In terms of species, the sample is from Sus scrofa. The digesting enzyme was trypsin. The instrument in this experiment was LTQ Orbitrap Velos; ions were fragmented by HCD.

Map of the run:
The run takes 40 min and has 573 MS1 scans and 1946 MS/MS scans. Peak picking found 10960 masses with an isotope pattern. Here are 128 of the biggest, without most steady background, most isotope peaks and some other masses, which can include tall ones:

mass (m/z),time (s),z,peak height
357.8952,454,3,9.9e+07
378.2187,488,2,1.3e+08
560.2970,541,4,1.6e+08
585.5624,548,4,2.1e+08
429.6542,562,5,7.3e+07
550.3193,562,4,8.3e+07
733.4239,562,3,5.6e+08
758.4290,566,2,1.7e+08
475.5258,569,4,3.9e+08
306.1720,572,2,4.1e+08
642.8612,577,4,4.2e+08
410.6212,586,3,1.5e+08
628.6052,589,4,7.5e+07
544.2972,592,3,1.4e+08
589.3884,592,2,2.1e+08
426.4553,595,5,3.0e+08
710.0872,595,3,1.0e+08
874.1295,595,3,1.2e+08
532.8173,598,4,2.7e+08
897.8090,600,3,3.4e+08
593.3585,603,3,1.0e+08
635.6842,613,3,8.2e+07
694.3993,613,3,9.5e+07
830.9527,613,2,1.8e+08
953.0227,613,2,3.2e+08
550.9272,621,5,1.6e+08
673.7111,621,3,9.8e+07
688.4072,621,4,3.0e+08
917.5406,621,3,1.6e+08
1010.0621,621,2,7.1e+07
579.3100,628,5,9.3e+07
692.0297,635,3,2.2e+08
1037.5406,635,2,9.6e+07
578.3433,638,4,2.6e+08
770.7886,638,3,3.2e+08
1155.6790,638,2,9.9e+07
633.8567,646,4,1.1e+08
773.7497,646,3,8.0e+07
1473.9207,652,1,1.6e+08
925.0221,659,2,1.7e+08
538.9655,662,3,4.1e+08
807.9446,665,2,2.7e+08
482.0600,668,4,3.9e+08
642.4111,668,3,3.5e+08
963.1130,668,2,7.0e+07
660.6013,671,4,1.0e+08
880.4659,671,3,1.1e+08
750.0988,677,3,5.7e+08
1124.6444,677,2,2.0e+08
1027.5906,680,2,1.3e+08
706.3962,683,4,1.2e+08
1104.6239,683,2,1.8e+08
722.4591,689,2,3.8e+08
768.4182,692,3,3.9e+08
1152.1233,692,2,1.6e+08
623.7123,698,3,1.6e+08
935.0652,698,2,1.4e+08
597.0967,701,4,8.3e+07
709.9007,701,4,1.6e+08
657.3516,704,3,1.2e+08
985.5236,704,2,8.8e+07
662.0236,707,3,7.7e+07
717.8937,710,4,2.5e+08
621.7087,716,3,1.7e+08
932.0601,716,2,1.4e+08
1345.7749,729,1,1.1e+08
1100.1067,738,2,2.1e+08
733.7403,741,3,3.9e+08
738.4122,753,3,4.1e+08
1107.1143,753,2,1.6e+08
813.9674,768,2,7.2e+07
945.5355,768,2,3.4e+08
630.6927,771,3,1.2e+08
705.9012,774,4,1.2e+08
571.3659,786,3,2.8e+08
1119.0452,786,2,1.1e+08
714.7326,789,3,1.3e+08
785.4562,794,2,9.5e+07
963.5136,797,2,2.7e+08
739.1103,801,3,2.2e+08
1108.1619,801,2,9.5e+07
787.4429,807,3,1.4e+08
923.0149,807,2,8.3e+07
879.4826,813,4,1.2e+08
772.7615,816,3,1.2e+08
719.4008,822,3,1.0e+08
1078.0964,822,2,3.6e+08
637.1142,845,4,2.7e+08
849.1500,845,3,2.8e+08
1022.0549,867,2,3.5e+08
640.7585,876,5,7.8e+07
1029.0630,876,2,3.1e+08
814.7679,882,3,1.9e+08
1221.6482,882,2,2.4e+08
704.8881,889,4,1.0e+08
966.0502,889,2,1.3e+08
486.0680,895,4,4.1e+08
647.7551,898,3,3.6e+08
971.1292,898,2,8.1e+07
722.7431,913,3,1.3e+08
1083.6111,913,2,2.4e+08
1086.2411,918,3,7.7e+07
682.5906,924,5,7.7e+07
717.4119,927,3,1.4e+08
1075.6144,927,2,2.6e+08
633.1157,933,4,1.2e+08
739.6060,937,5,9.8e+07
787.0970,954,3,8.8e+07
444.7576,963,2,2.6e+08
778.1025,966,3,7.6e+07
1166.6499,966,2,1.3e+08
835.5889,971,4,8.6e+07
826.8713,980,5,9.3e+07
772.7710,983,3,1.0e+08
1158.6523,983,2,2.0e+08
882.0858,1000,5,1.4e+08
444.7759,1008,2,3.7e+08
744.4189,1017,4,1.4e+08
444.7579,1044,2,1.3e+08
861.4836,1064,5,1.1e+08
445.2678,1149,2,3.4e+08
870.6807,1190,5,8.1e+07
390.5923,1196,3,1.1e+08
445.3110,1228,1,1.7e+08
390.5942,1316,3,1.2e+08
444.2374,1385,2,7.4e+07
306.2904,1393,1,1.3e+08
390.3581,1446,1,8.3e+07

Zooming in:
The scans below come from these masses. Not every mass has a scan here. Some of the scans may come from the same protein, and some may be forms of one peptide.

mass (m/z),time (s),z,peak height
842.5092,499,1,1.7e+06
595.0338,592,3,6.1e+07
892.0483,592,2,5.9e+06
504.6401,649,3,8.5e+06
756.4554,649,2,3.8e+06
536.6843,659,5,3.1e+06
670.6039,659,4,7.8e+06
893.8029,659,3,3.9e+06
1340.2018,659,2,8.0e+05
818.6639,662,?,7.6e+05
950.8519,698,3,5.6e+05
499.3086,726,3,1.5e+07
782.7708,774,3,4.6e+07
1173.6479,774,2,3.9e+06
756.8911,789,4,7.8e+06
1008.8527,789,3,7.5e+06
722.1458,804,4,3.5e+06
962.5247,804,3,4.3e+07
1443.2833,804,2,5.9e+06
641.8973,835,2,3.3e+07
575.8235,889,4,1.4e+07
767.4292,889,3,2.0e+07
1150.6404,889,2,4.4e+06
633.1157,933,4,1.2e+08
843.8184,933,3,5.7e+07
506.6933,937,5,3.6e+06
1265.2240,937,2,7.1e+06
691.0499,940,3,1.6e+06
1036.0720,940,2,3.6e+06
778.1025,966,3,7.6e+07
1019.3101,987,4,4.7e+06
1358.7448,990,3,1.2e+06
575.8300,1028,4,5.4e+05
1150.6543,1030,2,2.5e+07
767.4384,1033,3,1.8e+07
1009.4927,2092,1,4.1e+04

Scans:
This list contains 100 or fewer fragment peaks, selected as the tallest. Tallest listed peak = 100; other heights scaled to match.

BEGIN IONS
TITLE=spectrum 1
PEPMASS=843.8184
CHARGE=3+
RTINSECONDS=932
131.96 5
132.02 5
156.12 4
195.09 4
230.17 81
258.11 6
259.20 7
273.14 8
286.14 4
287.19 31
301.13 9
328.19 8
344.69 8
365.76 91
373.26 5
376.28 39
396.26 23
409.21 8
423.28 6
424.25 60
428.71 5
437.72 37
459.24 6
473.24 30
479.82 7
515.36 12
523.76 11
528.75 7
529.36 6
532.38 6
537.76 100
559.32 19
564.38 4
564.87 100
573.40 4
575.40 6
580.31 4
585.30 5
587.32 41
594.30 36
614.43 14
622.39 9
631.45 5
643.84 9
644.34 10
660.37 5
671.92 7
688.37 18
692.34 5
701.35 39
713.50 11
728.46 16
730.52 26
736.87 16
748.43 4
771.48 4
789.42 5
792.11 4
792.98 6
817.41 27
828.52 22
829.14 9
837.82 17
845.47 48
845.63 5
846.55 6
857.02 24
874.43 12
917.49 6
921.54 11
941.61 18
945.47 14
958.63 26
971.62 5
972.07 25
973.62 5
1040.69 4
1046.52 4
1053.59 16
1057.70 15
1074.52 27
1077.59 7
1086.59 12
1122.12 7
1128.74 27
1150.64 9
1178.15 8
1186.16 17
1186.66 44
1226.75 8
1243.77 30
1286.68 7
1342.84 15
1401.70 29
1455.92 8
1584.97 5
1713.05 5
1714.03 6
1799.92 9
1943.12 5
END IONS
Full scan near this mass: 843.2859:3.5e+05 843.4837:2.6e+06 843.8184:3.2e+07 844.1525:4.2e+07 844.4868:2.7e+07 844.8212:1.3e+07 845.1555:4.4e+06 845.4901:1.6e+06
Leading candidate: [+229.1629]-GHYTEGAELVDAVLDVVRK[+229.1629]
Chance of being right: 99%
Protein: a variant or close relative of Tubulin beta chain (P02554)
Peak annotations: tag ion = 230.17, internal EGA = 258.11, a1 = 259.20, internal HY-CO = 273.14, internal VDA = 286.14, b1 = 287.19, internal HY = 301.13, internal LVD = 328.19, b4(2+) = 344.69, y4(2+) = 365.76, y1 = 376.28, a2 = 396.26, b5(2+) = 409.21, y5(2+) = 423.28, b2 = 424.25, b6-H2O(2+) = 428.71, b6(2+) = 437.72, b7(2+) = 473.24, y6(2+) = 479.82, y2-NH3 = 515.36, b8-H2O(2+) = 528.75, y7(2+) = 529.36, y2 = 532.38, b8(2+) = 537.76, a3 = 559.32, y8(2+) = 564.87, b9-H2O(2+) = 585.30, b3 = 587.32, b9(2+) = 594.30, y3-NH3 = 614.43, y9(2+) = 622.39, y3 = 631.45, b10(2+) = 643.84, b10(2+) M+1 = 644.34, y10(2+) = 671.92, b4 = 688.37, b11-H2O(2+) = 692.34, b11(2+) = 701.35, y4-NH3 = 713.50, y11(2+) = 728.46, y4 = 730.52, b12(2+) = 736.87, y12(2+) = 792.98, b5 = 817.41, y5-NH3 = 828.52, p-H2O(3+) = 837.82, y14(2+) = 857.02, b6 = 874.43, y15(2+) = 921.54, y6-NH3 = 941.61, b7 = 945.47, y6 = 958.63, y16(2+) = 972.07, y7-NH3 = 1040.69, a8 = 1046.52, y17(2+) = 1053.59, y7 = 1057.70, b8 = 1074.52, b18(2+) = 1077.59, y18(2+) = 1122.12, y8 = 1128.74, y9-NH3 = 1226.75, y9 = 1243.77, b10 = 1286.68, y10 = 1342.84, b11 = 1401.70, y11 = 1455.92, y12 = 1584.97, b15 = 1799.92, y16 = 1943.12

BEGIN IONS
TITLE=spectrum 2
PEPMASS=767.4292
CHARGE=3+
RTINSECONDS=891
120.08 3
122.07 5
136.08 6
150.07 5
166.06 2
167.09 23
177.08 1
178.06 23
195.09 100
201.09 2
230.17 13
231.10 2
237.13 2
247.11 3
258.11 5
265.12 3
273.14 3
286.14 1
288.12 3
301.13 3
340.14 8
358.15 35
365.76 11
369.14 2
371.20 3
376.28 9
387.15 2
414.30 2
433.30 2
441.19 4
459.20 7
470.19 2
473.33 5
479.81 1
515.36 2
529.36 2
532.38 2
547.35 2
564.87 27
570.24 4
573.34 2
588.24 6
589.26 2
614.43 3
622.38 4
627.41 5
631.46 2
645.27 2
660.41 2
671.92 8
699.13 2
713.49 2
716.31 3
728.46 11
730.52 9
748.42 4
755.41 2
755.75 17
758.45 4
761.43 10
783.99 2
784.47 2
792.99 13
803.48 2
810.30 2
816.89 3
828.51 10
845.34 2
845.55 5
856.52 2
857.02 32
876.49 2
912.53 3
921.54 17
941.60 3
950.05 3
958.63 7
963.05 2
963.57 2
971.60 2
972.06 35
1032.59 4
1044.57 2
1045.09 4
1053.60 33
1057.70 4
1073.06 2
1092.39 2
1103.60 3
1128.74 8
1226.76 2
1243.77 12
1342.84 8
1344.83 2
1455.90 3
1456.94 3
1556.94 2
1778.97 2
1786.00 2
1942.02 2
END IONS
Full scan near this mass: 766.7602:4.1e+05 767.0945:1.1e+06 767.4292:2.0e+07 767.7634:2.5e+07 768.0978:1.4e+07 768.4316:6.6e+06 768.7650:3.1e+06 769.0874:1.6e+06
Against scan 1, the neutral mass is about 229.17 Da lighter. Shared peaks include scan 1's y10, y10(2+), y11(2+), y12(2+), y14(2+), y15(2+), y16(2+) and y17(2+). Shifted by that mass: scan 1's b2 to 195.09, b3 to 358.15, b4 to 459.20, b5 to 588.24, b6 to 645.27.
Leading candidate: GHYTEGAELVDAVLDVVRK[+229.1629]
Chance of being right: 99%
Protein: a variant or close relative of Tubulin beta chain (P02554)
Peak annotations: imm(Y) = 136.08, a2 = 167.09, b2-H2O = 177.08, b2 = 195.09, internal AE = 201.09, tag ion = 230.17, internal TE = 231.10, internal YT-CO = 237.13, internal YT-H2O = 247.11, internal EGA = 258.11, internal YT = 265.12, internal HY-CO = 273.14, internal TEG = 288.12, internal HY = 301.13, b3-H2O = 340.14, b3 = 358.15, y4(2+) = 365.76, internal GAEL = 371.20, y1 = 376.28, internal EGAE = 387.15, b4-H2O = 441.19, b4 = 459.20, y6(2+) = 479.81, y2-NH3 = 515.36, y7(2+) = 529.36, y2 = 532.38, y8(2+) = 564.87, b5-H2O = 570.24, b5 = 588.24, y3-NH3 = 614.43, y9(2+) = 622.38, y3 = 631.46, b6 = 645.27, y10(2+) = 671.92, y4-NH3 = 713.49, b7 = 716.31, y11(2+) = 728.46, y4 = 730.52, y18(3+) = 748.42, p-H2O(3+) = 761.43, y12-H2O(2+) = 783.99, y12-NH3(2+) = 784.47, y12(2+) = 792.99, y13(2+) = 828.51, b8 = 845.34, y5 = 845.55, y14(2+) = 857.02, y15-H2O(2+) = 912.53, y15(2+) = 921.54, y6-NH3 = 941.60, y6 = 958.63, y16-H2O(2+) = 963.05, y16(2+) = 972.06, y17-NH3(2+) = 1045.09, y17(2+) = 1053.60, y7 = 1057.70, y8 = 1128.74, y9 = 1243.77, y10 = 1342.84

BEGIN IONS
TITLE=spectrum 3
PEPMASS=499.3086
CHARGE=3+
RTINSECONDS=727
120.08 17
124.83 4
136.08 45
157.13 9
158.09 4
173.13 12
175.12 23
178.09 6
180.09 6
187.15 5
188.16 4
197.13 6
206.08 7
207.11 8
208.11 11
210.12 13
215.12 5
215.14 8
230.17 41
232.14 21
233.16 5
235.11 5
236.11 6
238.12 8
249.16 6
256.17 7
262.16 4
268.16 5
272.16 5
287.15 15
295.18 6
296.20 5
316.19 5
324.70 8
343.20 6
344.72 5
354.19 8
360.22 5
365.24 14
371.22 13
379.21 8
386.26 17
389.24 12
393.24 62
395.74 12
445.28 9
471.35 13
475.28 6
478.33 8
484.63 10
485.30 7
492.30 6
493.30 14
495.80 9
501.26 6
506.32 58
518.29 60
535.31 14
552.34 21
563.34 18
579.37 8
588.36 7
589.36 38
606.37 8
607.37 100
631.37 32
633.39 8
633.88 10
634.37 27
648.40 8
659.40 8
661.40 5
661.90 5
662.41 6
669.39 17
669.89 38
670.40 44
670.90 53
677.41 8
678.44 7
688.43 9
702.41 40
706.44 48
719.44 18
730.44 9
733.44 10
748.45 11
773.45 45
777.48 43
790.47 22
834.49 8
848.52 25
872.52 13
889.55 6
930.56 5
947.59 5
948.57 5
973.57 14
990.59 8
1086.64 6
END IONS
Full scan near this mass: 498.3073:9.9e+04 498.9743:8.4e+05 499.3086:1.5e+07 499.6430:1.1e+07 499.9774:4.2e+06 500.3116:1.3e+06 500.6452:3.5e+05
Leading candidate: [+229.1629]-YLTVAAIFRGR
Chance of being right: 99%
Protein: a variant or close relative of Tubulin beta chain (P02554)
Peak annotations: imm(F) = 120.08, imm(Y) = 136.08, y1-NH3 = 158.09, y1 = 175.12, internal LT-CO = 187.15, internal LT-H2O = 197.13, y2-NH3 = 215.12, internal LT = 215.14, tag ion = 230.17, y2 = 232.14, internal AAI = 256.17, y4(2+) = 268.16, internal TVA = 272.16, y5-NH3(2+) = 316.19, y5(2+) = 324.70, internal TVAA = 343.20, y6(2+) = 360.22, a1 = 365.24, y3-NH3 = 371.22, b1 = 393.24, y7(2+) = 395.74, y8(2+) = 445.28, a2 = 478.33, p-H2O(3+) = 493.30, y9(2+) = 495.80, b2 = 506.32, y4-NH3 = 518.29, y4 = 535.31, y10(2+) = 552.34, a3 = 579.37, b3-H2O = 589.36, b3 = 607.37, y5-NH3 = 631.37, y5 = 648.40, b10(2+) = 661.40, b10(2+) M+1 = 661.90, a4 = 678.44, b4-H2O = 688.43, y6-NH3 = 702.41, b4 = 706.44, y6 = 719.44, p(2+) = 748.45, y7-NH3 = 773.45, b5 = 777.48, y7 = 790.47, b6 = 848.52, y8-NH3 = 872.52, y9-NH3 = 973.57, y9 = 990.59, y10-NH3 = 1086.64

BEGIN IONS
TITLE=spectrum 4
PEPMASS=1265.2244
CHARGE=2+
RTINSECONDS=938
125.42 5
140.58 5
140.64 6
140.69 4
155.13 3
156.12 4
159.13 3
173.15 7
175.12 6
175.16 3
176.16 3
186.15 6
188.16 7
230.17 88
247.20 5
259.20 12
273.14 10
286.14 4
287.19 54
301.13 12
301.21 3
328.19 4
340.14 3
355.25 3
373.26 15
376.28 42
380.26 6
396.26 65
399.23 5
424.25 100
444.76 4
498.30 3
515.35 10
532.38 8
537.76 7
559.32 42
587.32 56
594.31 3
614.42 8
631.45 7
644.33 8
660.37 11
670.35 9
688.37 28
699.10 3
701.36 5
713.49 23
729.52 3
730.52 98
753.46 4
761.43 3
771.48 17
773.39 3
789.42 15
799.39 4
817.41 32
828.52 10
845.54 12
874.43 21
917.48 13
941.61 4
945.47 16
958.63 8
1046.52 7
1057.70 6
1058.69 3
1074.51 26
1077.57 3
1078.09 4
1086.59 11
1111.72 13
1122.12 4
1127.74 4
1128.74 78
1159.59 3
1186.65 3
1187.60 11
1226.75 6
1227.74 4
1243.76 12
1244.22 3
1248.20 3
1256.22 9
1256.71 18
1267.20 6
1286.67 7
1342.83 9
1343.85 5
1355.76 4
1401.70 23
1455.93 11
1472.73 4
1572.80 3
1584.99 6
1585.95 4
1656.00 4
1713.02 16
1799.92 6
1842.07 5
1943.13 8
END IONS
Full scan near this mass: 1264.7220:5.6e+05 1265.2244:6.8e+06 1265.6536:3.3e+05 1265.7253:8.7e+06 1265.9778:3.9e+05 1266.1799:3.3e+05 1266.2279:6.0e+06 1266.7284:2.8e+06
The same neutral mass as scan 1, in a different charge state and at about the same time. The peaks in common include scan 1's y6, y7, y8, y9, y10, y11, y16 and y18(2+).
Leading candidate: [+229.1629]-GHYTEGAELVDAVLDVVRK[+229.1629]
Chance of being right: 99%
Protein: a variant or close relative of Tubulin beta chain (P02554)
Peak annotations: tag ion = 230.17, a1 = 259.20, internal HY-CO = 273.14, internal VDA = 286.14, b1 = 287.19, internal HY = 301.13, internal LVD = 328.19, internal VVR = 355.25, y1 = 376.28, a2 = 396.26, internal LVDA = 399.23, b2 = 424.25, y2-NH3 = 515.35, y2 = 532.38, a3 = 559.32, b3 = 587.32, b9(2+) = 594.31, y3-NH3 = 614.42, y3 = 631.45, a4 = 660.37, b4-H2O = 670.35, b4 = 688.37, b11(2+) = 701.36, y4-NH3 = 713.49, y4 = 730.52, a5 = 789.42, b5-H2O = 799.39, b5 = 817.41, y5-NH3 = 828.52, y5 = 845.54, b6 = 874.43, a7 = 917.48, y6-NH3 = 941.61, b7 = 945.47, y6 = 958.63, a8 = 1046.52, y7 = 1057.70, b8 = 1074.51, y8-NH3 = 1111.72, y18(2+) = 1122.12, y8 = 1128.74, b9 = 1187.60, y9 = 1243.76, p-H2O(2+) = 1256.22, p-NH3(2+) = 1256.71, b10 = 1286.67, y10 = 1342.83, b11 = 1401.70, y11 = 1455.93, b12 = 1472.73, y13 = 1656.00, y14 = 1713.02, b15 = 1799.92, y15 = 1842.07, y16 = 1943.13

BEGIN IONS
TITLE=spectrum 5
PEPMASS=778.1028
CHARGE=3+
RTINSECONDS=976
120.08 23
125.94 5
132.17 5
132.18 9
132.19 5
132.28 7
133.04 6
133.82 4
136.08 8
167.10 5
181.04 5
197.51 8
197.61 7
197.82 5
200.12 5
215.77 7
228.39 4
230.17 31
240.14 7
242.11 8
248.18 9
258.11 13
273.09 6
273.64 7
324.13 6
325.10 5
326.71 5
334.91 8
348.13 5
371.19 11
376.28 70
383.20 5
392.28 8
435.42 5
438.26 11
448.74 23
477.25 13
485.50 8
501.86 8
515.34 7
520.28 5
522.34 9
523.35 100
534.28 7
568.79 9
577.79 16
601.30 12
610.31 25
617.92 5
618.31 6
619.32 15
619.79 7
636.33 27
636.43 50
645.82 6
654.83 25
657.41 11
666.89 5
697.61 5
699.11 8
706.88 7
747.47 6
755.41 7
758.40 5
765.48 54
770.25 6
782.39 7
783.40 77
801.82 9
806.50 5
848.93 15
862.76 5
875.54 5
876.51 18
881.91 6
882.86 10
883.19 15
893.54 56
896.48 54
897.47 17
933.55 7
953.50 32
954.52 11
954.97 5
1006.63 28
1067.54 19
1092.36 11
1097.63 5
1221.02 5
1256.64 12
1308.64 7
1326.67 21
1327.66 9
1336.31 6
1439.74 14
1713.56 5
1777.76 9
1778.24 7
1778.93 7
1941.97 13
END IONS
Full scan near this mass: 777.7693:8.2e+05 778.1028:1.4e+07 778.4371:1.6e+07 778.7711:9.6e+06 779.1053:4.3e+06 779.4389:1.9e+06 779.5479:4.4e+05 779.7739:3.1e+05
Leading candidate: [+229.1629]-M[+15.9949]SATFIGNSTAIQELFK[+229.1629]
Chance of being right: 50%
Other contenders: [+229.1629]-MSSTFIGNSTAIQELFK[+229.1629] [40%]
More than one sequence is compatible with the scan.
Protein: Tubulin beta chain (P02554), if the peptide is right
Peak annotations (first sequence): imm(F) = 120.08, tag ion = 230.17, internal QE = 258.11, internal IQE = 371.19, y1 = 376.28, y5-H2O(2+) = 438.26, y2 = 523.35, b4-H2O = 618.31, b4 = 636.33, y3 = 636.43, y4-H2O = 747.47, a5 = 755.41, y4 = 765.48, b5 = 783.40, y5-NH3 = 876.51, y5 = 893.54, b6 = 896.48, b7 = 953.50, y6 = 1006.63, b8 = 1067.54, b11-H2O = 1308.64, b11 = 1326.67, b12 = 1439.74

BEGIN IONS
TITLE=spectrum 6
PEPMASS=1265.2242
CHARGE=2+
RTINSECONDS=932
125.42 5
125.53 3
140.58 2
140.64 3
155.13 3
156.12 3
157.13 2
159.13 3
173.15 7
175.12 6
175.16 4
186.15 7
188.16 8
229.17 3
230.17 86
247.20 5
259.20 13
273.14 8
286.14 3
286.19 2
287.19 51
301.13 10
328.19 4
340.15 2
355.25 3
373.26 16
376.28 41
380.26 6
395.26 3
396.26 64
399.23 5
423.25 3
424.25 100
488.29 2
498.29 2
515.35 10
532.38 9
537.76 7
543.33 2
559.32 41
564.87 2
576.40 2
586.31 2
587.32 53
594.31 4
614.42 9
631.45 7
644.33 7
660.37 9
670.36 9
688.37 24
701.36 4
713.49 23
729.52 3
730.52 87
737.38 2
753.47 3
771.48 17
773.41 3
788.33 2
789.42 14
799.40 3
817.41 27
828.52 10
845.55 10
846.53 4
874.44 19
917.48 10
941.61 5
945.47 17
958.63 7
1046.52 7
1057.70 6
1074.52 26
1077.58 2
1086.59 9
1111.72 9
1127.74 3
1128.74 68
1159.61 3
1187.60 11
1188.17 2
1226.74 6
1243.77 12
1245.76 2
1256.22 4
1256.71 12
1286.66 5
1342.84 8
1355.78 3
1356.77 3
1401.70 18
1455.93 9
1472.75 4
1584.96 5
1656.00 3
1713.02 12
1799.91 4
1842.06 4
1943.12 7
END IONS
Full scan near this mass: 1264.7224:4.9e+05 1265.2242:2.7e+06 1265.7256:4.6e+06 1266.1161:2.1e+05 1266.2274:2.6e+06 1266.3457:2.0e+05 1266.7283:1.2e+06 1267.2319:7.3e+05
Same precursor as scan 4 and at about the same time. Recurring here: that scan's y8, y9, y10, y11, y13, y14, y15 and y16.
Leading candidate: [+229.1629]-GHYTEGAELVDAVLDVVRK[+229.1629]
Chance of being right: 99%
Protein: a variant or close relative of Tubulin beta chain (P02554)
Peak annotations: tag ion = 230.17, a1 = 259.20, internal HY-CO = 273.14, internal VDA = 286.14, b1 = 287.19, internal HY = 301.13, internal LVD = 328.19, internal VVR = 355.25, y1 = 376.28, a2 = 396.26, internal LVDA = 399.23, b2 = 424.25, y2-NH3 = 515.35, y2 = 532.38, a3 = 559.32, b3 = 587.32, b9(2+) = 594.31, y3-NH3 = 614.42, y3 = 631.45, a4 = 660.37, b4-H2O = 670.36, b4 = 688.37, b11(2+) = 701.36, y4-NH3 = 713.49, y4 = 730.52, a5 = 789.42, b5-H2O = 799.40, b5 = 817.41, y5-NH3 = 828.52, y5 = 845.55, b6 = 874.44, a7 = 917.48, y6-NH3 = 941.61, b7 = 945.47, y6 = 958.63, a8 = 1046.52, y7 = 1057.70, b8 = 1074.52, b18(2+) = 1077.58, y8-NH3 = 1111.72, y8 = 1128.74, a9 = 1159.61, b9 = 1187.60, y9-NH3 = 1226.74, y9 = 1243.77, p-H2O(2+) = 1256.22, p-NH3(2+) = 1256.71, b10 = 1286.66, y10 = 1342.84, b11 = 1401.70, y11 = 1455.93, b12 = 1472.75, y12 = 1584.96, y13 = 1656.00, y14 = 1713.02, b15 = 1799.91, y15 = 1842.06, y16 = 1943.12

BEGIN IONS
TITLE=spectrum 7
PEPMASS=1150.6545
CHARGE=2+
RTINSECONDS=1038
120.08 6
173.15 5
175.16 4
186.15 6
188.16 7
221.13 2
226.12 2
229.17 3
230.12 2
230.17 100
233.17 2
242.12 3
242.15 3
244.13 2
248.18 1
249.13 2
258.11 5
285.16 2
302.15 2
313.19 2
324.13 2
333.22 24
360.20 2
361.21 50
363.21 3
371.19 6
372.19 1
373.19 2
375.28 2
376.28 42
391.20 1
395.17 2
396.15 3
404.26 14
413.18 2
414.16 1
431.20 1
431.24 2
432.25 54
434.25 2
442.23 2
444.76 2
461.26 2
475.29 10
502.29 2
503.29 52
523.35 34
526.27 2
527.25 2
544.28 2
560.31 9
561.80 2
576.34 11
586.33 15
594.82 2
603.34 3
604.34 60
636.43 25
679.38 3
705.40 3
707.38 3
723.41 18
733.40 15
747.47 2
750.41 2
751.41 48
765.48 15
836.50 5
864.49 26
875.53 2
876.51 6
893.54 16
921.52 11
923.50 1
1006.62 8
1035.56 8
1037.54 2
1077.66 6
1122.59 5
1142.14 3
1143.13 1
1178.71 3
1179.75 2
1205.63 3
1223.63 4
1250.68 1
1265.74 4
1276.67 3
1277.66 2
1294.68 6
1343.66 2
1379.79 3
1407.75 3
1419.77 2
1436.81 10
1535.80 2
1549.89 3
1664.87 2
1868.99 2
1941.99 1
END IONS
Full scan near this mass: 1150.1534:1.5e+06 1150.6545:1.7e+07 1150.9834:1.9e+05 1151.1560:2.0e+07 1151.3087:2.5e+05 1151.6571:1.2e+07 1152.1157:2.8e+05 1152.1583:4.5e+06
Leading candidate: [+229.1629]-MAATFIGNSTAIQELFK[+229.1629]
Chance of being right: 99%
Protein: a variant or close relative of Tubulin beta chain (P02554)
Peak annotations: imm(F) = 120.08, internal TF-CO = 221.13, internal AAT-H2O = 226.12, internal QE-CO = 230.12, tag ion = 230.17, internal IQ = 242.15, internal AAT = 244.13, internal TF = 249.13, internal QE = 258.11, internal IGN = 285.16, internal AIQ = 313.19, a1 = 333.22, b1 = 361.21, internal IQE = 371.19, internal IGNS = 372.19, y1 = 376.28, internal AATF = 391.20, a2 = 404.26, b2 = 432.25, internal AIQE = 442.23, a3 = 475.29, b3 = 503.29, y2 = 523.35, a4 = 576.34, b4-H2O = 586.33, b4 = 604.34, y3 = 636.43, a5 = 723.41, b5-H2O = 733.40, y4-H2O = 747.47, b5 = 751.41, y4 = 765.48, a6 = 836.50, b6 = 864.49, y5-H2O = 875.53, y5-NH3 = 876.51, y5 = 893.54, b7 = 921.52, y6 = 1006.62, b8 = 1035.56, y7 = 1077.66, b9 = 1122.59, p-NH3(2+) = 1142.14, y8 = 1178.71, b10-H2O = 1205.63, b10 = 1223.63, y9 = 1265.74, b11-H2O = 1276.67, b11-NH3 = 1277.66, b11 = 1294.68, y10 = 1379.79, b12 = 1407.75, y11 = 1436.81, y12 = 1549.89, b14 = 1664.87

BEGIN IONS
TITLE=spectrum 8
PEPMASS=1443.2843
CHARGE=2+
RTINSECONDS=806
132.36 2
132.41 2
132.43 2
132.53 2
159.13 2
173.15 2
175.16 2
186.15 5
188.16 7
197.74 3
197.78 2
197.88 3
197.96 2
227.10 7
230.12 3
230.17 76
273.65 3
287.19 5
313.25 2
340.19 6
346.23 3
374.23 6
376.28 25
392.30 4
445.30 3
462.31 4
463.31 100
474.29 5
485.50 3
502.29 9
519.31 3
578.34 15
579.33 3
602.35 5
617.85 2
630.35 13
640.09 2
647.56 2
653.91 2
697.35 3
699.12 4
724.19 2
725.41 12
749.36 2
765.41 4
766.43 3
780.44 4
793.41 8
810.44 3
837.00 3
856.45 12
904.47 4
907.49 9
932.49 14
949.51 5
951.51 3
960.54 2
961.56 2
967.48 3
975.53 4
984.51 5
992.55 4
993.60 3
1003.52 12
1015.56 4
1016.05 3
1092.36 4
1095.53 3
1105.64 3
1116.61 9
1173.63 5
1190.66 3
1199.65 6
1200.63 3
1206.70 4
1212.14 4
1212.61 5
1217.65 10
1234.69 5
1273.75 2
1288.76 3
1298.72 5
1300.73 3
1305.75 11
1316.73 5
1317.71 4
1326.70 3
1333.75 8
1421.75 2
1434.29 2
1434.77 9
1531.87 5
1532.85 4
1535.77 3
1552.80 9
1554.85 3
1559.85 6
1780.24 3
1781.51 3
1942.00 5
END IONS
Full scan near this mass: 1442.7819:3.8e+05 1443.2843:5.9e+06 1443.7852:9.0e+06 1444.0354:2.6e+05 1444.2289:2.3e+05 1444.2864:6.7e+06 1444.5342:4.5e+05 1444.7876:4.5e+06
Leading candidate: [+229.1629]-GSQQYRALTVPELTQQMFDSK[+229.1629]
Chance of being right: 99%
Protein: a variant or close relative of Tubulin beta chain (P02554)
Peak annotations: internal PE = 227.10, internal TQ = 230.12, tag ion = 230.17, b1 = 287.19, internal PEL = 340.19, a2 = 346.23, b2 = 374.23, y1 = 376.28, y2-H2O = 445.30, y2 = 463.31, a3 = 474.29, b3 = 502.29, y3 = 578.34, a4 = 602.35, b4 = 630.35, internal PELTQQ = 697.35, y4 = 725.41, a5 = 765.41, b12(2+) = 780.44, b5 = 793.41, y5 = 856.45, b6-NH3 = 932.49, b6 = 949.51, y6-NH3 = 967.48, y6 = 984.51, b7-NH3 = 1003.52, b16(2+) = 1015.56, b8-NH3 = 1116.61, b9-NH3 = 1217.65, b9 = 1234.69, a10 = 1305.75, b10-NH3 = 1316.73, y9 = 1326.70, b10 = 1333.75, p-NH3(2+) = 1434.77, y11-NH3 = 1535.77, y11 = 1552.80, b12 = 1559.85

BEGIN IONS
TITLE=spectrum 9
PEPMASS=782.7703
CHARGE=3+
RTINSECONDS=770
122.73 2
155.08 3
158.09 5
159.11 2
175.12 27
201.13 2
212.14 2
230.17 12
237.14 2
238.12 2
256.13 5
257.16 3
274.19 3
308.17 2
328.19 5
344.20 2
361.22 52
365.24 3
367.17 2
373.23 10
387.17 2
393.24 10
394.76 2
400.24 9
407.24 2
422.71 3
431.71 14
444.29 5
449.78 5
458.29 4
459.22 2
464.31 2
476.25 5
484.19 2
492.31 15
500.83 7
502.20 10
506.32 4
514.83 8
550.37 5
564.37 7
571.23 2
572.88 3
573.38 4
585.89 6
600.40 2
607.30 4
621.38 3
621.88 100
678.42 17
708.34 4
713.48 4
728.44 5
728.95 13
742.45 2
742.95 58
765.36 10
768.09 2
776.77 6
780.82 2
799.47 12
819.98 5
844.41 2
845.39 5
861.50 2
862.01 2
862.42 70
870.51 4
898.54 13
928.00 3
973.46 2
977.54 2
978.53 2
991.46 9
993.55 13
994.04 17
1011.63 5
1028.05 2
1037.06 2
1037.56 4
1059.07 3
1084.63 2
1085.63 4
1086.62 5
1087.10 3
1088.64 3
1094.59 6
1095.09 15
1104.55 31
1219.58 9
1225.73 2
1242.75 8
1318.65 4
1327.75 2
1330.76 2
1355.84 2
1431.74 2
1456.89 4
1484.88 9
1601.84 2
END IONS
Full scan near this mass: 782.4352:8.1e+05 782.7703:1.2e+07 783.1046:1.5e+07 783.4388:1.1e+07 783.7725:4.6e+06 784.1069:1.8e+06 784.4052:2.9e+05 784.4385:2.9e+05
Leading candidate: [+229.1629]-YVPRAVLVDLEPGTMDSVR
Chance of being right: 99%
Protein: a variant or close relative of Tubulin beta chain (P02554)
Peak annotations: internal PG = 155.08, y1-NH3 = 158.09, y1 = 175.12, tag ion = 230.17, internal PGT-H2O = 238.12, internal PGT = 256.13, y2-NH3 = 257.16, y2 = 274.19, internal LVD = 328.19, y3-NH3 = 344.20, y3 = 361.22, a1 = 365.24, b4(2+) = 373.23, internal PGTM = 387.17, b1 = 393.24, b5-NH3(2+) = 400.24, y8-H2O(2+) = 422.71, y8(2+) = 431.71, b6-NH3(2+) = 449.78, b6(2+) = 458.29, y4-NH3 = 459.22, a2 = 464.31, y4 = 476.25, b2 = 492.31, internal PGTMD = 502.20, b7-NH3(2+) = 506.32, b7(2+) = 514.83, b8(2+) = 564.37, y5 = 607.30, b9(2+) = 621.88, b10(2+) = 678.42, y6 = 708.34, b4-NH3 = 728.44, b11(2+) = 742.95, y7 = 765.36, p-H2O(3+) = 776.77, b5-NH3 = 799.47, b13(2+) = 819.98, y8-H2O = 844.41, y8-NH3 = 845.39, b14-H2O(2+) = 861.50, b14-H2O(2+) M+1 = 862.01, y8 = 862.42, b14(2+) = 870.51, b6-NH3 = 898.54, y17(2+) = 928.00, y9-H2O = 973.46, y18(2+) = 977.54, y9 = 991.46, b16(2+) = 993.55, b7-NH3 = 1011.63, b17-H2O(2+) = 1028.05, b17(2+) = 1037.06, b17(2+) M+1 = 1037.56, y10 = 1104.55, y11 = 1219.58, b9-NH3 = 1225.73, b9 = 1242.75, y12 = 1318.65, b10 = 1355.84, y13 = 1431.74, a11 = 1456.89, b11 = 1484.88, y15 = 1601.84

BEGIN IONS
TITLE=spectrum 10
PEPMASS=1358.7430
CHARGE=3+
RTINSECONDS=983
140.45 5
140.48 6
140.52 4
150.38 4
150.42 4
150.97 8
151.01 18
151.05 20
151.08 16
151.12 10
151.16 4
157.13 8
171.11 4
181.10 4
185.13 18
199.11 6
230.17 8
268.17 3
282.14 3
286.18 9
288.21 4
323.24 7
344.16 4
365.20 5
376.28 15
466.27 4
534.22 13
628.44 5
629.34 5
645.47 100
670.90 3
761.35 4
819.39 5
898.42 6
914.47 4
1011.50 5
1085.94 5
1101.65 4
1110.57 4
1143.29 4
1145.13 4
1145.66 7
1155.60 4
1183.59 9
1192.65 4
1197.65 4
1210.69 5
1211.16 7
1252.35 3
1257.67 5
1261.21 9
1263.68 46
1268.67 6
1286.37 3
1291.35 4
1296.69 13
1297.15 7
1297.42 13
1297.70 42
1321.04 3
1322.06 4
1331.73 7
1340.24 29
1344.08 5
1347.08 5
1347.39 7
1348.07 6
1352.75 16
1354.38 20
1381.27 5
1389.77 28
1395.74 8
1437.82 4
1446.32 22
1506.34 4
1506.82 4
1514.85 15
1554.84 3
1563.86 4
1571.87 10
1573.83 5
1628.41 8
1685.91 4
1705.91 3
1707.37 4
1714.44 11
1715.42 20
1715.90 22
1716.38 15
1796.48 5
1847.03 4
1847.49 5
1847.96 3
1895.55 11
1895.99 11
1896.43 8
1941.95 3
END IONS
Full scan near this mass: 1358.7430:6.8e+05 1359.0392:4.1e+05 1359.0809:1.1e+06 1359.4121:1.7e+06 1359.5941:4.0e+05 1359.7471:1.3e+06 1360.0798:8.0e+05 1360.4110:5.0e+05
Leading candidate: LATPTYGDLNHLVSATMSGVTTSLRFPGQLNADLRK[+229.1629]
Chance of being right: 99%
Protein: a variant or close relative of Tubulin beta chain (P02554)
Peak annotations: a2 = 157.13, internal TP-CO = 171.11, internal TP-H2O = 181.10, b2 = 185.13, internal TP = 199.11, tag ion = 230.17, b3-H2O = 268.17, b3 = 286.18, y3(2+) = 323.24, internal LNH = 365.20, y1 = 376.28, b5-H2O = 466.27, internal PTYGD = 534.22, y3-NH3 = 628.44, b6-H2O = 629.34, y3 = 645.47, y10(2+) = 670.90, b8 = 819.39, b9-H2O = 914.47, y18(2+) = 1101.65, b11 = 1183.59, y20(2+) = 1210.69, y21(2+) = 1261.21, y33(3+) = 1263.68, y35(3+) = 1321.04, y23-NH3(2+) = 1331.73, y23(2+) = 1340.24, y24-NH3(2+) = 1381.27, y24(2+) = 1389.77, b13 = 1395.74, y25-NH3(2+) = 1437.82, y25(2+) = 1446.32, y26-NH3(2+) = 1506.34, y26(2+) = 1514.85, y27(2+) = 1571.87, y28(2+) = 1628.41, y29(2+) = 1685.91, y30-NH3(2+) = 1705.91, y30(2+) = 1714.44

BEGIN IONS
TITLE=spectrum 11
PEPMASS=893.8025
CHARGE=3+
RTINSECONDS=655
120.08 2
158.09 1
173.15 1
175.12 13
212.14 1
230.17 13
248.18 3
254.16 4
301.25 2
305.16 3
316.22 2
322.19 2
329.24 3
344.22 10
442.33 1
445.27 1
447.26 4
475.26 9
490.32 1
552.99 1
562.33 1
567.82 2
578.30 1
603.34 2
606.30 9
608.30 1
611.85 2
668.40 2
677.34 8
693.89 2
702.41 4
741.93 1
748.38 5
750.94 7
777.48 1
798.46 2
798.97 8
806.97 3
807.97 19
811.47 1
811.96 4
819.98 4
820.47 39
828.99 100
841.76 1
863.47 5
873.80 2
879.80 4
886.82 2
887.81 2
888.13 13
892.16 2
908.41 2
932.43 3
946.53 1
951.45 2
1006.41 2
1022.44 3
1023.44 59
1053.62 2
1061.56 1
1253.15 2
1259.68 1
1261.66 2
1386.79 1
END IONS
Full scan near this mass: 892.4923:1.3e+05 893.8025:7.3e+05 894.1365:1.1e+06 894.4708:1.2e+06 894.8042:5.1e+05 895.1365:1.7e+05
Leading candidate: [+229.1629]-NMMAAC[+57.0215]DPRHGRYLTVAAIFR
Chance of being right: 99%
Protein: a variant or close relative of Tubulin beta chain (P02554)
Peak annotations: imm(F) = 120.08, y1-NH3 = 158.09, y1 = 175.12, tag ion = 230.17, internal PR = 254.16, y2-NH3 = 305.16, a1 = 316.22, y2 = 322.19, b1 = 344.22, a2 = 447.26, b2 = 475.26, a3 = 578.30, b3 = 606.30, b4 = 677.34, y12-NH3(2+) = 693.89, y12(2+) = 702.41, b5 = 748.38, y7 = 777.48, y14-H2O(2+) = 819.98, y14-NH3(2+) = 820.47, y14(2+) = 828.99, p-NH3(3+) = 888.13, b6 = 908.41, b7-NH3 = 1006.41, b7 = 1023.44, y9 = 1053.62, b20(2+) = 1253.15, y12-NH3 = 1386.79

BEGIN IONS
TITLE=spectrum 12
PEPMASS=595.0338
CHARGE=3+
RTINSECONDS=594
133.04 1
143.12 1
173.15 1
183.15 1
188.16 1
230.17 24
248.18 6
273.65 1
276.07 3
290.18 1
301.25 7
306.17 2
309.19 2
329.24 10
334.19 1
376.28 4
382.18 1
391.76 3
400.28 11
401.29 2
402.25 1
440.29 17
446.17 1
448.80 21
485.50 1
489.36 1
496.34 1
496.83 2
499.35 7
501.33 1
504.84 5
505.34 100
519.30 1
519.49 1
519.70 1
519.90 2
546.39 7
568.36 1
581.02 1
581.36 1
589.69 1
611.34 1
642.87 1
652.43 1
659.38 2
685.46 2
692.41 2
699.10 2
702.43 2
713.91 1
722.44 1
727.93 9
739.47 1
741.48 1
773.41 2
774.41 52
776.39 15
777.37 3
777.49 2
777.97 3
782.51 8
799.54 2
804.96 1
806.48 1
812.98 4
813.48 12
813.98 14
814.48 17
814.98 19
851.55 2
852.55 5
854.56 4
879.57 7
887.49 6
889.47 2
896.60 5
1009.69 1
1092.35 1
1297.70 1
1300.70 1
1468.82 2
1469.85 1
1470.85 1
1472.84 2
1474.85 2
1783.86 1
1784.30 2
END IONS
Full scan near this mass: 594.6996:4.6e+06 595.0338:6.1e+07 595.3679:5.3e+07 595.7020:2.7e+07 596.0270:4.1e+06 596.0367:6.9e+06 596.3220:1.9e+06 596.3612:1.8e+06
Leading candidate: [+229.1629]-VAVC[+57.0215]DIPPRGLK[+229.1629]
Chance of being right: 99%
Protein: a variant or close relative of Tubulin beta chain (P02554)
Peak annotations: imm(C(cam)) = 133.04, tag ion = 230.17, internal C[+57.0215]D = 276.07, a1 = 301.25, b1 = 329.24, y1 = 376.28, y5-NH3(2+) = 391.76, b2 = 400.28, y6-NH3(2+) = 440.29, internal AVC[+57.0215]D = 446.17, y6(2+) = 448.80, y7-NH3(2+) = 496.83, b3 = 499.35, y7(2+) = 505.34, y3 = 546.39, y9(2+) = 642.87, b4 = 659.38, y4-NH3 = 685.46, y10(2+) = 692.41, y11(2+) = 727.93, b5 = 774.41, y5-NH3 = 782.51, y5 = 799.54, y6-NH3 = 879.57, b6 = 887.49, y6 = 896.60

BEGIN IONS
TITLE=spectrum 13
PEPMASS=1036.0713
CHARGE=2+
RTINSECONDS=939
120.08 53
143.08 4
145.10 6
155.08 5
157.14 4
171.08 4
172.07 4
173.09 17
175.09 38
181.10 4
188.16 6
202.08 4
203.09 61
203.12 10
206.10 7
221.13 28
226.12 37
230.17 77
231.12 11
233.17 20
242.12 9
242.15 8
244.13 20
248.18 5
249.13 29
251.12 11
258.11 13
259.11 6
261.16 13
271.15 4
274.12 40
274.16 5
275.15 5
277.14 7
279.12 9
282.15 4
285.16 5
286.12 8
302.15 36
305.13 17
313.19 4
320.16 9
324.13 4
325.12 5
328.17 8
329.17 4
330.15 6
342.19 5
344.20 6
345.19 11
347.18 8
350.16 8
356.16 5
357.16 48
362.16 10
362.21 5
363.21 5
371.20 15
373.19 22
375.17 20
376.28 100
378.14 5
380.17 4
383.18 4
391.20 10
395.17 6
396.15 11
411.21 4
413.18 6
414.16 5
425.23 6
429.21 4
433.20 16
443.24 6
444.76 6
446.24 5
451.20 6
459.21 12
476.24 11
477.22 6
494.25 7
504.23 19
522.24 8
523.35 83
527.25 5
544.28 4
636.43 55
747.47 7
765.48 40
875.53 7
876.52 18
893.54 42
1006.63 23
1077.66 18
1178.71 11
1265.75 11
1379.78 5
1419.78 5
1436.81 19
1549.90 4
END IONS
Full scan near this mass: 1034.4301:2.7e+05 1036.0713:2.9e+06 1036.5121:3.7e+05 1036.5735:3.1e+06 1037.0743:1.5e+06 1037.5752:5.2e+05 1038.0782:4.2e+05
Compared with scan 7, the neutral mass is about 229.17 Da lighter. Shared peaks include scan 7's y5, y6, y7, y8, y9, y10, y11 and y12. Moved by the same mass: scan 7's b2 to 203.09, b3 to 274.12, b4 to 375.17, b5 to 522.24.
Leading candidate: MAATFIGNSTAIQELFK[+229.1629]
Chance of being right: 99%
Protein: a variant or close relative of Tubulin beta chain (P02554)
Peak annotations: imm(F) = 120.08, internal AA = 143.08, internal AT-CO = 145.10, internal AT-H2O = 155.08, internal GN = 172.07, internal AT = 173.09, a2 = 175.09, internal NS = 202.08, b2 = 203.09, internal TF-CO = 221.13, internal AAT-H2O = 226.12, tag ion = 230.17, internal TF-H2O = 231.12, internal FI-CO = 233.17, internal IQ = 242.15, internal AAT = 244.13, internal TF = 249.13, internal QE = 258.11, internal GNS = 259.11, internal FI = 261.16, b3 = 274.12, internal IGN = 285.16, internal ATF-H2O = 302.15, internal AIQ = 313.19, internal ATF = 320.16, internal TFI-H2O = 344.20, a4 = 347.18, b4-H2O = 357.16, internal TFI = 362.21, internal IQE = 371.20, b4 = 375.17, y1 = 376.28, internal AATF = 391.20, a5 = 494.25, b5-H2O = 504.23, b5 = 522.24, y2 = 523.35, y3 = 636.43, y4-H2O = 747.47, y4 = 765.48, y5-H2O = 875.53, y5-NH3 = 876.52, y5 = 893.54, y6 = 1006.63, y7 = 1077.66, y8 = 1178.71, y9 = 1265.75, y10 = 1379.78, y11-NH3 = 1419.78, y11 = 1436.81, y12 = 1549.90

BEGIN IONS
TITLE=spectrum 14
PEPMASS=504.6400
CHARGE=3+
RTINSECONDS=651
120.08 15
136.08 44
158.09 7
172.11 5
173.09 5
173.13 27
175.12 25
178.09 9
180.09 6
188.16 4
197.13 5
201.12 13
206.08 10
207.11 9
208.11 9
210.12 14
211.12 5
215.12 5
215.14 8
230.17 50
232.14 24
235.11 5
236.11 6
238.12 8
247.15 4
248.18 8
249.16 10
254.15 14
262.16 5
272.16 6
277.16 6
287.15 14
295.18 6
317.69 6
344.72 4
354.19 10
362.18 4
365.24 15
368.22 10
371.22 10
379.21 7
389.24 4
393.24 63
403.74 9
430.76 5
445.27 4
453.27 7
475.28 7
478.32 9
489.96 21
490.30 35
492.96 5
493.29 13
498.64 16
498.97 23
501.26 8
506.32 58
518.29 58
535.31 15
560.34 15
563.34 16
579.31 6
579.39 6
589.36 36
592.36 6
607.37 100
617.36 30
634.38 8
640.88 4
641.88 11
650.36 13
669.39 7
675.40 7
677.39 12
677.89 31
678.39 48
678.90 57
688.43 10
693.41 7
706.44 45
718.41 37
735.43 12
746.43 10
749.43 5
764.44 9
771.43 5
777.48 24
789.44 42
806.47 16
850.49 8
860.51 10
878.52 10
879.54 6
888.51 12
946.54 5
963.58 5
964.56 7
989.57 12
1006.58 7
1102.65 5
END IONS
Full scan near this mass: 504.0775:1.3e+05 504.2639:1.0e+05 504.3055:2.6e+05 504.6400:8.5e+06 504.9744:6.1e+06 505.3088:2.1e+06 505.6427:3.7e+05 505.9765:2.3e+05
Leading candidate: [+229.1629]-YLTVATVFRGR
Chance of being right: 99%
Protein: a variant or close relative of Tubulin beta chain (P02554)
Peak annotations: imm(F) = 120.08, imm(Y) = 136.08, y1-NH3 = 158.09, internal AT = 173.09, internal TV-CO = 173.13, y1 = 175.12, internal LT-H2O = 197.13, internal TV = 201.12, y2-NH3 = 215.12, internal LT = 215.14, tag ion = 230.17, y2 = 232.14, internal VF = 247.15, internal TVA-H2O = 254.15, internal TVA = 272.16, y5(2+) = 317.69, a1 = 365.24, y6(2+) = 368.22, y3-NH3 = 371.22, b1 = 393.24, y7(2+) = 403.74, y8(2+) = 453.27, a2 = 478.32, p-H2O(3+) = 498.64, p-H2O(3+) M+1 = 498.97, b2 = 506.32, y4-NH3 = 518.29, y4 = 535.31, y10(2+) = 560.34, b3-H2O = 589.36, b3 = 607.37, y5-NH3 = 617.36, y5 = 634.38, b9(2+) = 640.88, b10(2+) = 669.39, b4-H2O = 688.43, b4 = 706.44, y6-NH3 = 718.41, y6 = 735.43, b5 = 777.48, y7-NH3 = 789.44, y7 = 806.47, b6-H2O = 860.51, b6 = 878.52, y8-NH3 = 888.51, y9-NH3 = 989.57, y9 = 1006.58, y10-NH3 = 1102.65

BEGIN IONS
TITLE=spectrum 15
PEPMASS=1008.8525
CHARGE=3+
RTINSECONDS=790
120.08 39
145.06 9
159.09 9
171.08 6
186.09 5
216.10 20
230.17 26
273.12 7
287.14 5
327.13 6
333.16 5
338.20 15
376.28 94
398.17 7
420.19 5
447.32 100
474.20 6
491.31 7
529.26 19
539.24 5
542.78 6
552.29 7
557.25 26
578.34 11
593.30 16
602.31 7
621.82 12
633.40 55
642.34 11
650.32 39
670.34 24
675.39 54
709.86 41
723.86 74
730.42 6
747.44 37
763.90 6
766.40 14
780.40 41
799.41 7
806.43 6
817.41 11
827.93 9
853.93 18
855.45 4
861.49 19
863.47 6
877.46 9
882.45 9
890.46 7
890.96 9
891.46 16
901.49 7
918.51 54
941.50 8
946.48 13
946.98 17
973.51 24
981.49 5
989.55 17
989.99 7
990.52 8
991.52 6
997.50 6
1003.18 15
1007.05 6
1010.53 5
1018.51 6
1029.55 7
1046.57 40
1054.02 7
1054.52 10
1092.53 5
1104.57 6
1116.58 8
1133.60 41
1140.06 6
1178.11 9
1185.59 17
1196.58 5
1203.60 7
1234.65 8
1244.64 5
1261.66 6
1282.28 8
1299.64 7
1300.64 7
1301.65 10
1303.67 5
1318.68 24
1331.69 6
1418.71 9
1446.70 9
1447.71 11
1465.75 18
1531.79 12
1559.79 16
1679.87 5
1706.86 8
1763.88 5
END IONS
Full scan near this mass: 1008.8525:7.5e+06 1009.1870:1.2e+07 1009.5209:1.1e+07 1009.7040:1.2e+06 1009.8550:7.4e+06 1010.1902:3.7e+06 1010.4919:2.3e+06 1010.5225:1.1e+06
Leading candidate: SGAFGHLFRPDNFIFGQSGAGNNWAK[+229.1629]
Chance of being right: 99%
Protein: a variant or close relative of Tubulin beta chain (P02554)
Peak annotations: imm(F) = 120.08, b2 = 145.06, imm(W) = 159.09, internal GQ = 186.09, b3 = 216.10, tag ion = 230.17, internal PDN = 327.13, internal FGQ = 333.16, y1 = 376.28, b5 = 420.19, y2 = 447.32, internal PDNF = 474.20, a6 = 529.26, b6-H2O = 539.24, b6 = 557.25, b11(2+) = 593.30, y3 = 633.40, a7 = 642.34, b12(2+) = 650.32, b7 = 670.34, b13(2+) = 723.86, y4-NH3 = 730.42, y4 = 747.44, b14(2+) = 780.40, b8 = 817.41, b15(2+) = 853.93, y5 = 861.49, b16(2+) = 882.45, y6-NH3 = 901.49, y6 = 918.51, b17(2+) = 946.48, b17(2+) M+1 = 946.98, b9 = 973.51, y7 = 989.55, b18(2+) = 989.99, p-NH3(3+) = 1003.18, b19(2+) = 1018.51, y8-NH3 = 1029.55, y8 = 1046.57, b20(2+) = 1054.02, b20(2+) M+1 = 1054.52, y18(2+) = 1104.57, y9-NH3 = 1116.58, y9 = 1133.60, y19(2+) = 1178.11, b11 = 1185.59, b23(2+) = 1196.58, y20(2+) = 1234.65, y10-NH3 = 1244.64, y10 = 1261.66, b12 = 1299.64, b12 M+1 = 1300.64, y11-NH3 = 1301.65, y11 = 1318.68, y22(2+) = 1331.69, a13 = 1418.71, b13 = 1446.70, b13 M+1 = 1447.71, y12 = 1465.75, a14 = 1531.79, b14 = 1559.79, b15 = 1706.86, b16 = 1763.88

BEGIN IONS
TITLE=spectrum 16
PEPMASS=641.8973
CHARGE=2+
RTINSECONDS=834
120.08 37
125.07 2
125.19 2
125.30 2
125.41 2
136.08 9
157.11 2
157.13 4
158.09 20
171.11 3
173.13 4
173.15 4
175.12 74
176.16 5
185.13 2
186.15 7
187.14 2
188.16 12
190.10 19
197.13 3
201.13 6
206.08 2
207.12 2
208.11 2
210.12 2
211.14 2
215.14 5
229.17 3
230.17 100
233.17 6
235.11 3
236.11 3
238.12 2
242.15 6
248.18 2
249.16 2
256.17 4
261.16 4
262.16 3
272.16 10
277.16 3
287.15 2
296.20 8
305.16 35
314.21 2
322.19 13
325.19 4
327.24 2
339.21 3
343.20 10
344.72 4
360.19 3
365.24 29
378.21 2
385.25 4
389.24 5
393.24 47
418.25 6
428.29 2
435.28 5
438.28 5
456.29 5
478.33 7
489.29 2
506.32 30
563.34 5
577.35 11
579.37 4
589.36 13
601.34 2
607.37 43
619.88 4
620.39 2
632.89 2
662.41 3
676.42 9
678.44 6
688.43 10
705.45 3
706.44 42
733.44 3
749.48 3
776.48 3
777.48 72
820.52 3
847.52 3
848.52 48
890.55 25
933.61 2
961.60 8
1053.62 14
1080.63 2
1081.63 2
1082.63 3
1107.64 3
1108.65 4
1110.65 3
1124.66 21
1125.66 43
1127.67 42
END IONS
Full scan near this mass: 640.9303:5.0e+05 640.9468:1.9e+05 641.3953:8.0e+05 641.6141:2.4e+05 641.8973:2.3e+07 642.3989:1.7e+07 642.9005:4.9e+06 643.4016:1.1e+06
Relative to scan 3, the neutral mass is about 213.12 Da lighter. Shared peaks include scan 3's b1, b2, b3, b4, b5, b6 and y1. Moved by the same mass: that scan's y4 to 322.19 (y2 here), y5 to 435.28 (y3 here), y7 to 577.35 (y5 here).
Leading candidate: [+229.1629]-YLTVAAIFR
Chance of being right: 99%
Protein: a variant or close relative of Tubulin beta chain (P02554)
Peak annotations: imm(F) = 120.08, imm(Y) = 136.08, y1-H2O = 157.11, internal AI-CO = 157.13, y1-NH3 = 158.09, internal VA = 171.11, internal TV-CO = 173.13, y1 = 175.12, internal AI = 185.13, internal LT-CO = 187.14, internal LT-H2O = 197.13, internal TV = 201.13, internal LT = 215.14, tag ion = 230.17, internal IF-CO = 233.17, internal VAA = 242.15, internal AAI = 256.17, internal IF = 261.16, internal TVA = 272.16, internal LTV-H2O = 296.20, y2-NH3 = 305.16, internal LTV = 314.21, y2 = 322.19, internal TVAA = 343.20, a1 = 365.24, internal LTVA = 385.25, b1 = 393.24, y3-NH3 = 418.25, y3 = 435.28, a2 = 478.33, y4-NH3 = 489.29, b2 = 506.32, y5 = 577.35, a3 = 579.37, b3-H2O = 589.36, b3 = 607.37, p-H2O(2+) = 632.89, y6 = 676.42, a4 = 678.44, b4-H2O = 688.43, b4 = 706.44, a5 = 749.48, b5 = 777.48, a6 = 820.52, b6 = 848.52, y8 = 890.55, a7 = 933.61, b7 = 961.60

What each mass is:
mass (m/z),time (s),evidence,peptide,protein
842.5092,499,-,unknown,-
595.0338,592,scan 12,[+229.1629]-VAVC[+57.0215]DIPPRGLK[+229.1629],a variant or close relative of Tubulin beta chain (P02554)
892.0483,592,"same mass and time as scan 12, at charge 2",[+229.1629]-VAVC[+57.0215]DIPPRGLK[+229.1629],a variant or close relative of Tubulin beta chain (P02554)
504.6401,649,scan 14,[+229.1629]-YLTVATVFRGR,a variant or close relative of Tubulin beta chain (P02554)
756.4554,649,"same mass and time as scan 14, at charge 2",[+229.1629]-YLTVATVFRGR,a variant or close relative of Tubulin beta chain (P02554)
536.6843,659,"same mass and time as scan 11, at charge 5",[+229.1629]-NMMAAC[+57.0215]DPRHGRYLTVAAIFR,a variant or close relative of Tubulin beta chain (P02554)
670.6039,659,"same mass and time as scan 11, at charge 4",[+229.1629]-NMMAAC[+57.0215]DPRHGRYLTVAAIFR,a variant or close relative of Tubulin beta chain (P02554)
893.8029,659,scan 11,[+229.1629]-NMMAAC[+57.0215]DPRHGRYLTVAAIFR,a variant or close relative of Tubulin beta chain (P02554)
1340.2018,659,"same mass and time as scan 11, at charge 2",[+229.1629]-NMMAAC[+57.0215]DPRHGRYLTVAAIFR,a variant or close relative of Tubulin beta chain (P02554)
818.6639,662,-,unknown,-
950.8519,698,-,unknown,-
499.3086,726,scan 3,[+229.1629]-YLTVAAIFRGR,a variant or close relative of Tubulin beta chain (P02554)
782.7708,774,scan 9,[+229.1629]-YVPRAVLVDLEPGTMDSVR,a variant or close relative of Tubulin beta chain (P02554)
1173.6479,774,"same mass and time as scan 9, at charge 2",[+229.1629]-YVPRAVLVDLEPGTMDSVR,a variant or close relative of Tubulin beta chain (P02554)
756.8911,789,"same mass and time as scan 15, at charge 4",SGAFGHLFRPDNFIFGQSGAGNNWAK[+229.1629],a variant or close relative of Tubulin beta chain (P02554)
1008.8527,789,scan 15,SGAFGHLFRPDNFIFGQSGAGNNWAK[+229.1629],a variant or close relative of Tubulin beta chain (P02554)
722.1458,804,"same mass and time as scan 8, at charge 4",[+229.1629]-GSQQYRALTVPELTQQMFDSK[+229.1629],a variant or close relative of Tubulin beta chain (P02554)
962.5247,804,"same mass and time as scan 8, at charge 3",[+229.1629]-GSQQYRALTVPELTQQMFDSK[+229.1629],a variant or close relative of Tubulin beta chain (P02554)
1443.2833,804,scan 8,[+229.1629]-GSQQYRALTVPELTQQMFDSK[+229.1629],a variant or close relative of Tubulin beta chain (P02554)
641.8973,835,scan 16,[+229.1629]-YLTVAAIFR,a variant or close relative of Tubulin beta chain (P02554)
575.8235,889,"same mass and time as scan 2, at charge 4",GHYTEGAELVDAVLDVVRK[+229.1629],a variant or close relative of Tubulin beta chain (P02554)
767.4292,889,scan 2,GHYTEGAELVDAVLDVVRK[+229.1629],a variant or close relative of Tubulin beta chain (P02554)
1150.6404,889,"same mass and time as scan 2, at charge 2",GHYTEGAELVDAVLDVVRK[+229.1629],a variant or close relative of Tubulin beta chain (P02554)
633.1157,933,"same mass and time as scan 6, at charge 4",[+229.1629]-GHYTEGAELVDAVLDVVRK[+229.1629],a variant or close relative of Tubulin beta chain (P02554)
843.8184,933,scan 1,[+229.1629]-GHYTEGAELVDAVLDVVRK[+229.1629],a variant or close relative of Tubulin beta chain (P02554)
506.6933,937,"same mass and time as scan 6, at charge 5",[+229.1629]-GHYTEGAELVDAVLDVVRK[+229.1629],a variant or close relative of Tubulin beta chain (P02554)
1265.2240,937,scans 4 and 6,[+229.1629]-GHYTEGAELVDAVLDVVRK[+229.1629],a variant or close relative of Tubulin beta chain (P02554)
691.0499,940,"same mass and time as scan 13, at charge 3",MAATFIGNSTAIQELFK[+229.1629],a variant or close relative of Tubulin beta chain (P02554)
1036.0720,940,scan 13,MAATFIGNSTAIQELFK[+229.1629],a variant or close relative of Tubulin beta chain (P02554)
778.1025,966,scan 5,[+229.1629]-M[+15.9949]SATFIGNSTAIQELFK[+229.1629] (only a guess),"Tubulin beta chain (P02554), if the peptide is right"
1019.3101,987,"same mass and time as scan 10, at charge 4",LATPTYGDLNHLVSATMSGVTTSLRFPGQLNADLRK[+229.1629],a variant or close relative of Tubulin beta chain (P02554)
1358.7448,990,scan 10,LATPTYGDLNHLVSATMSGVTTSLRFPGQLNADLRK[+229.1629],a variant or close relative of Tubulin beta chain (P02554)
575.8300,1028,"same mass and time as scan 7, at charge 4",[+229.1629]-MAATFIGNSTAIQELFK[+229.1629],a variant or close relative of Tubulin beta chain (P02554)
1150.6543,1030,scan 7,[+229.1629]-MAATFIGNSTAIQELFK[+229.1629],a variant or close relative of Tubulin beta chain (P02554)
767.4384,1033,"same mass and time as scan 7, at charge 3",[+229.1629]-MAATFIGNSTAIQELFK[+229.1629],a variant or close relative of Tubulin beta chain (P02554)
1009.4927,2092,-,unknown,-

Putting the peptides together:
- Scans 1, 2, 3, 4, 6, 7, 8, 9, 10, 11, 12, 13, 14, 15 and 16: 11 peptides of Tubulin beta chain (P02554) or of its close relatives. Scan 5 may belong here too.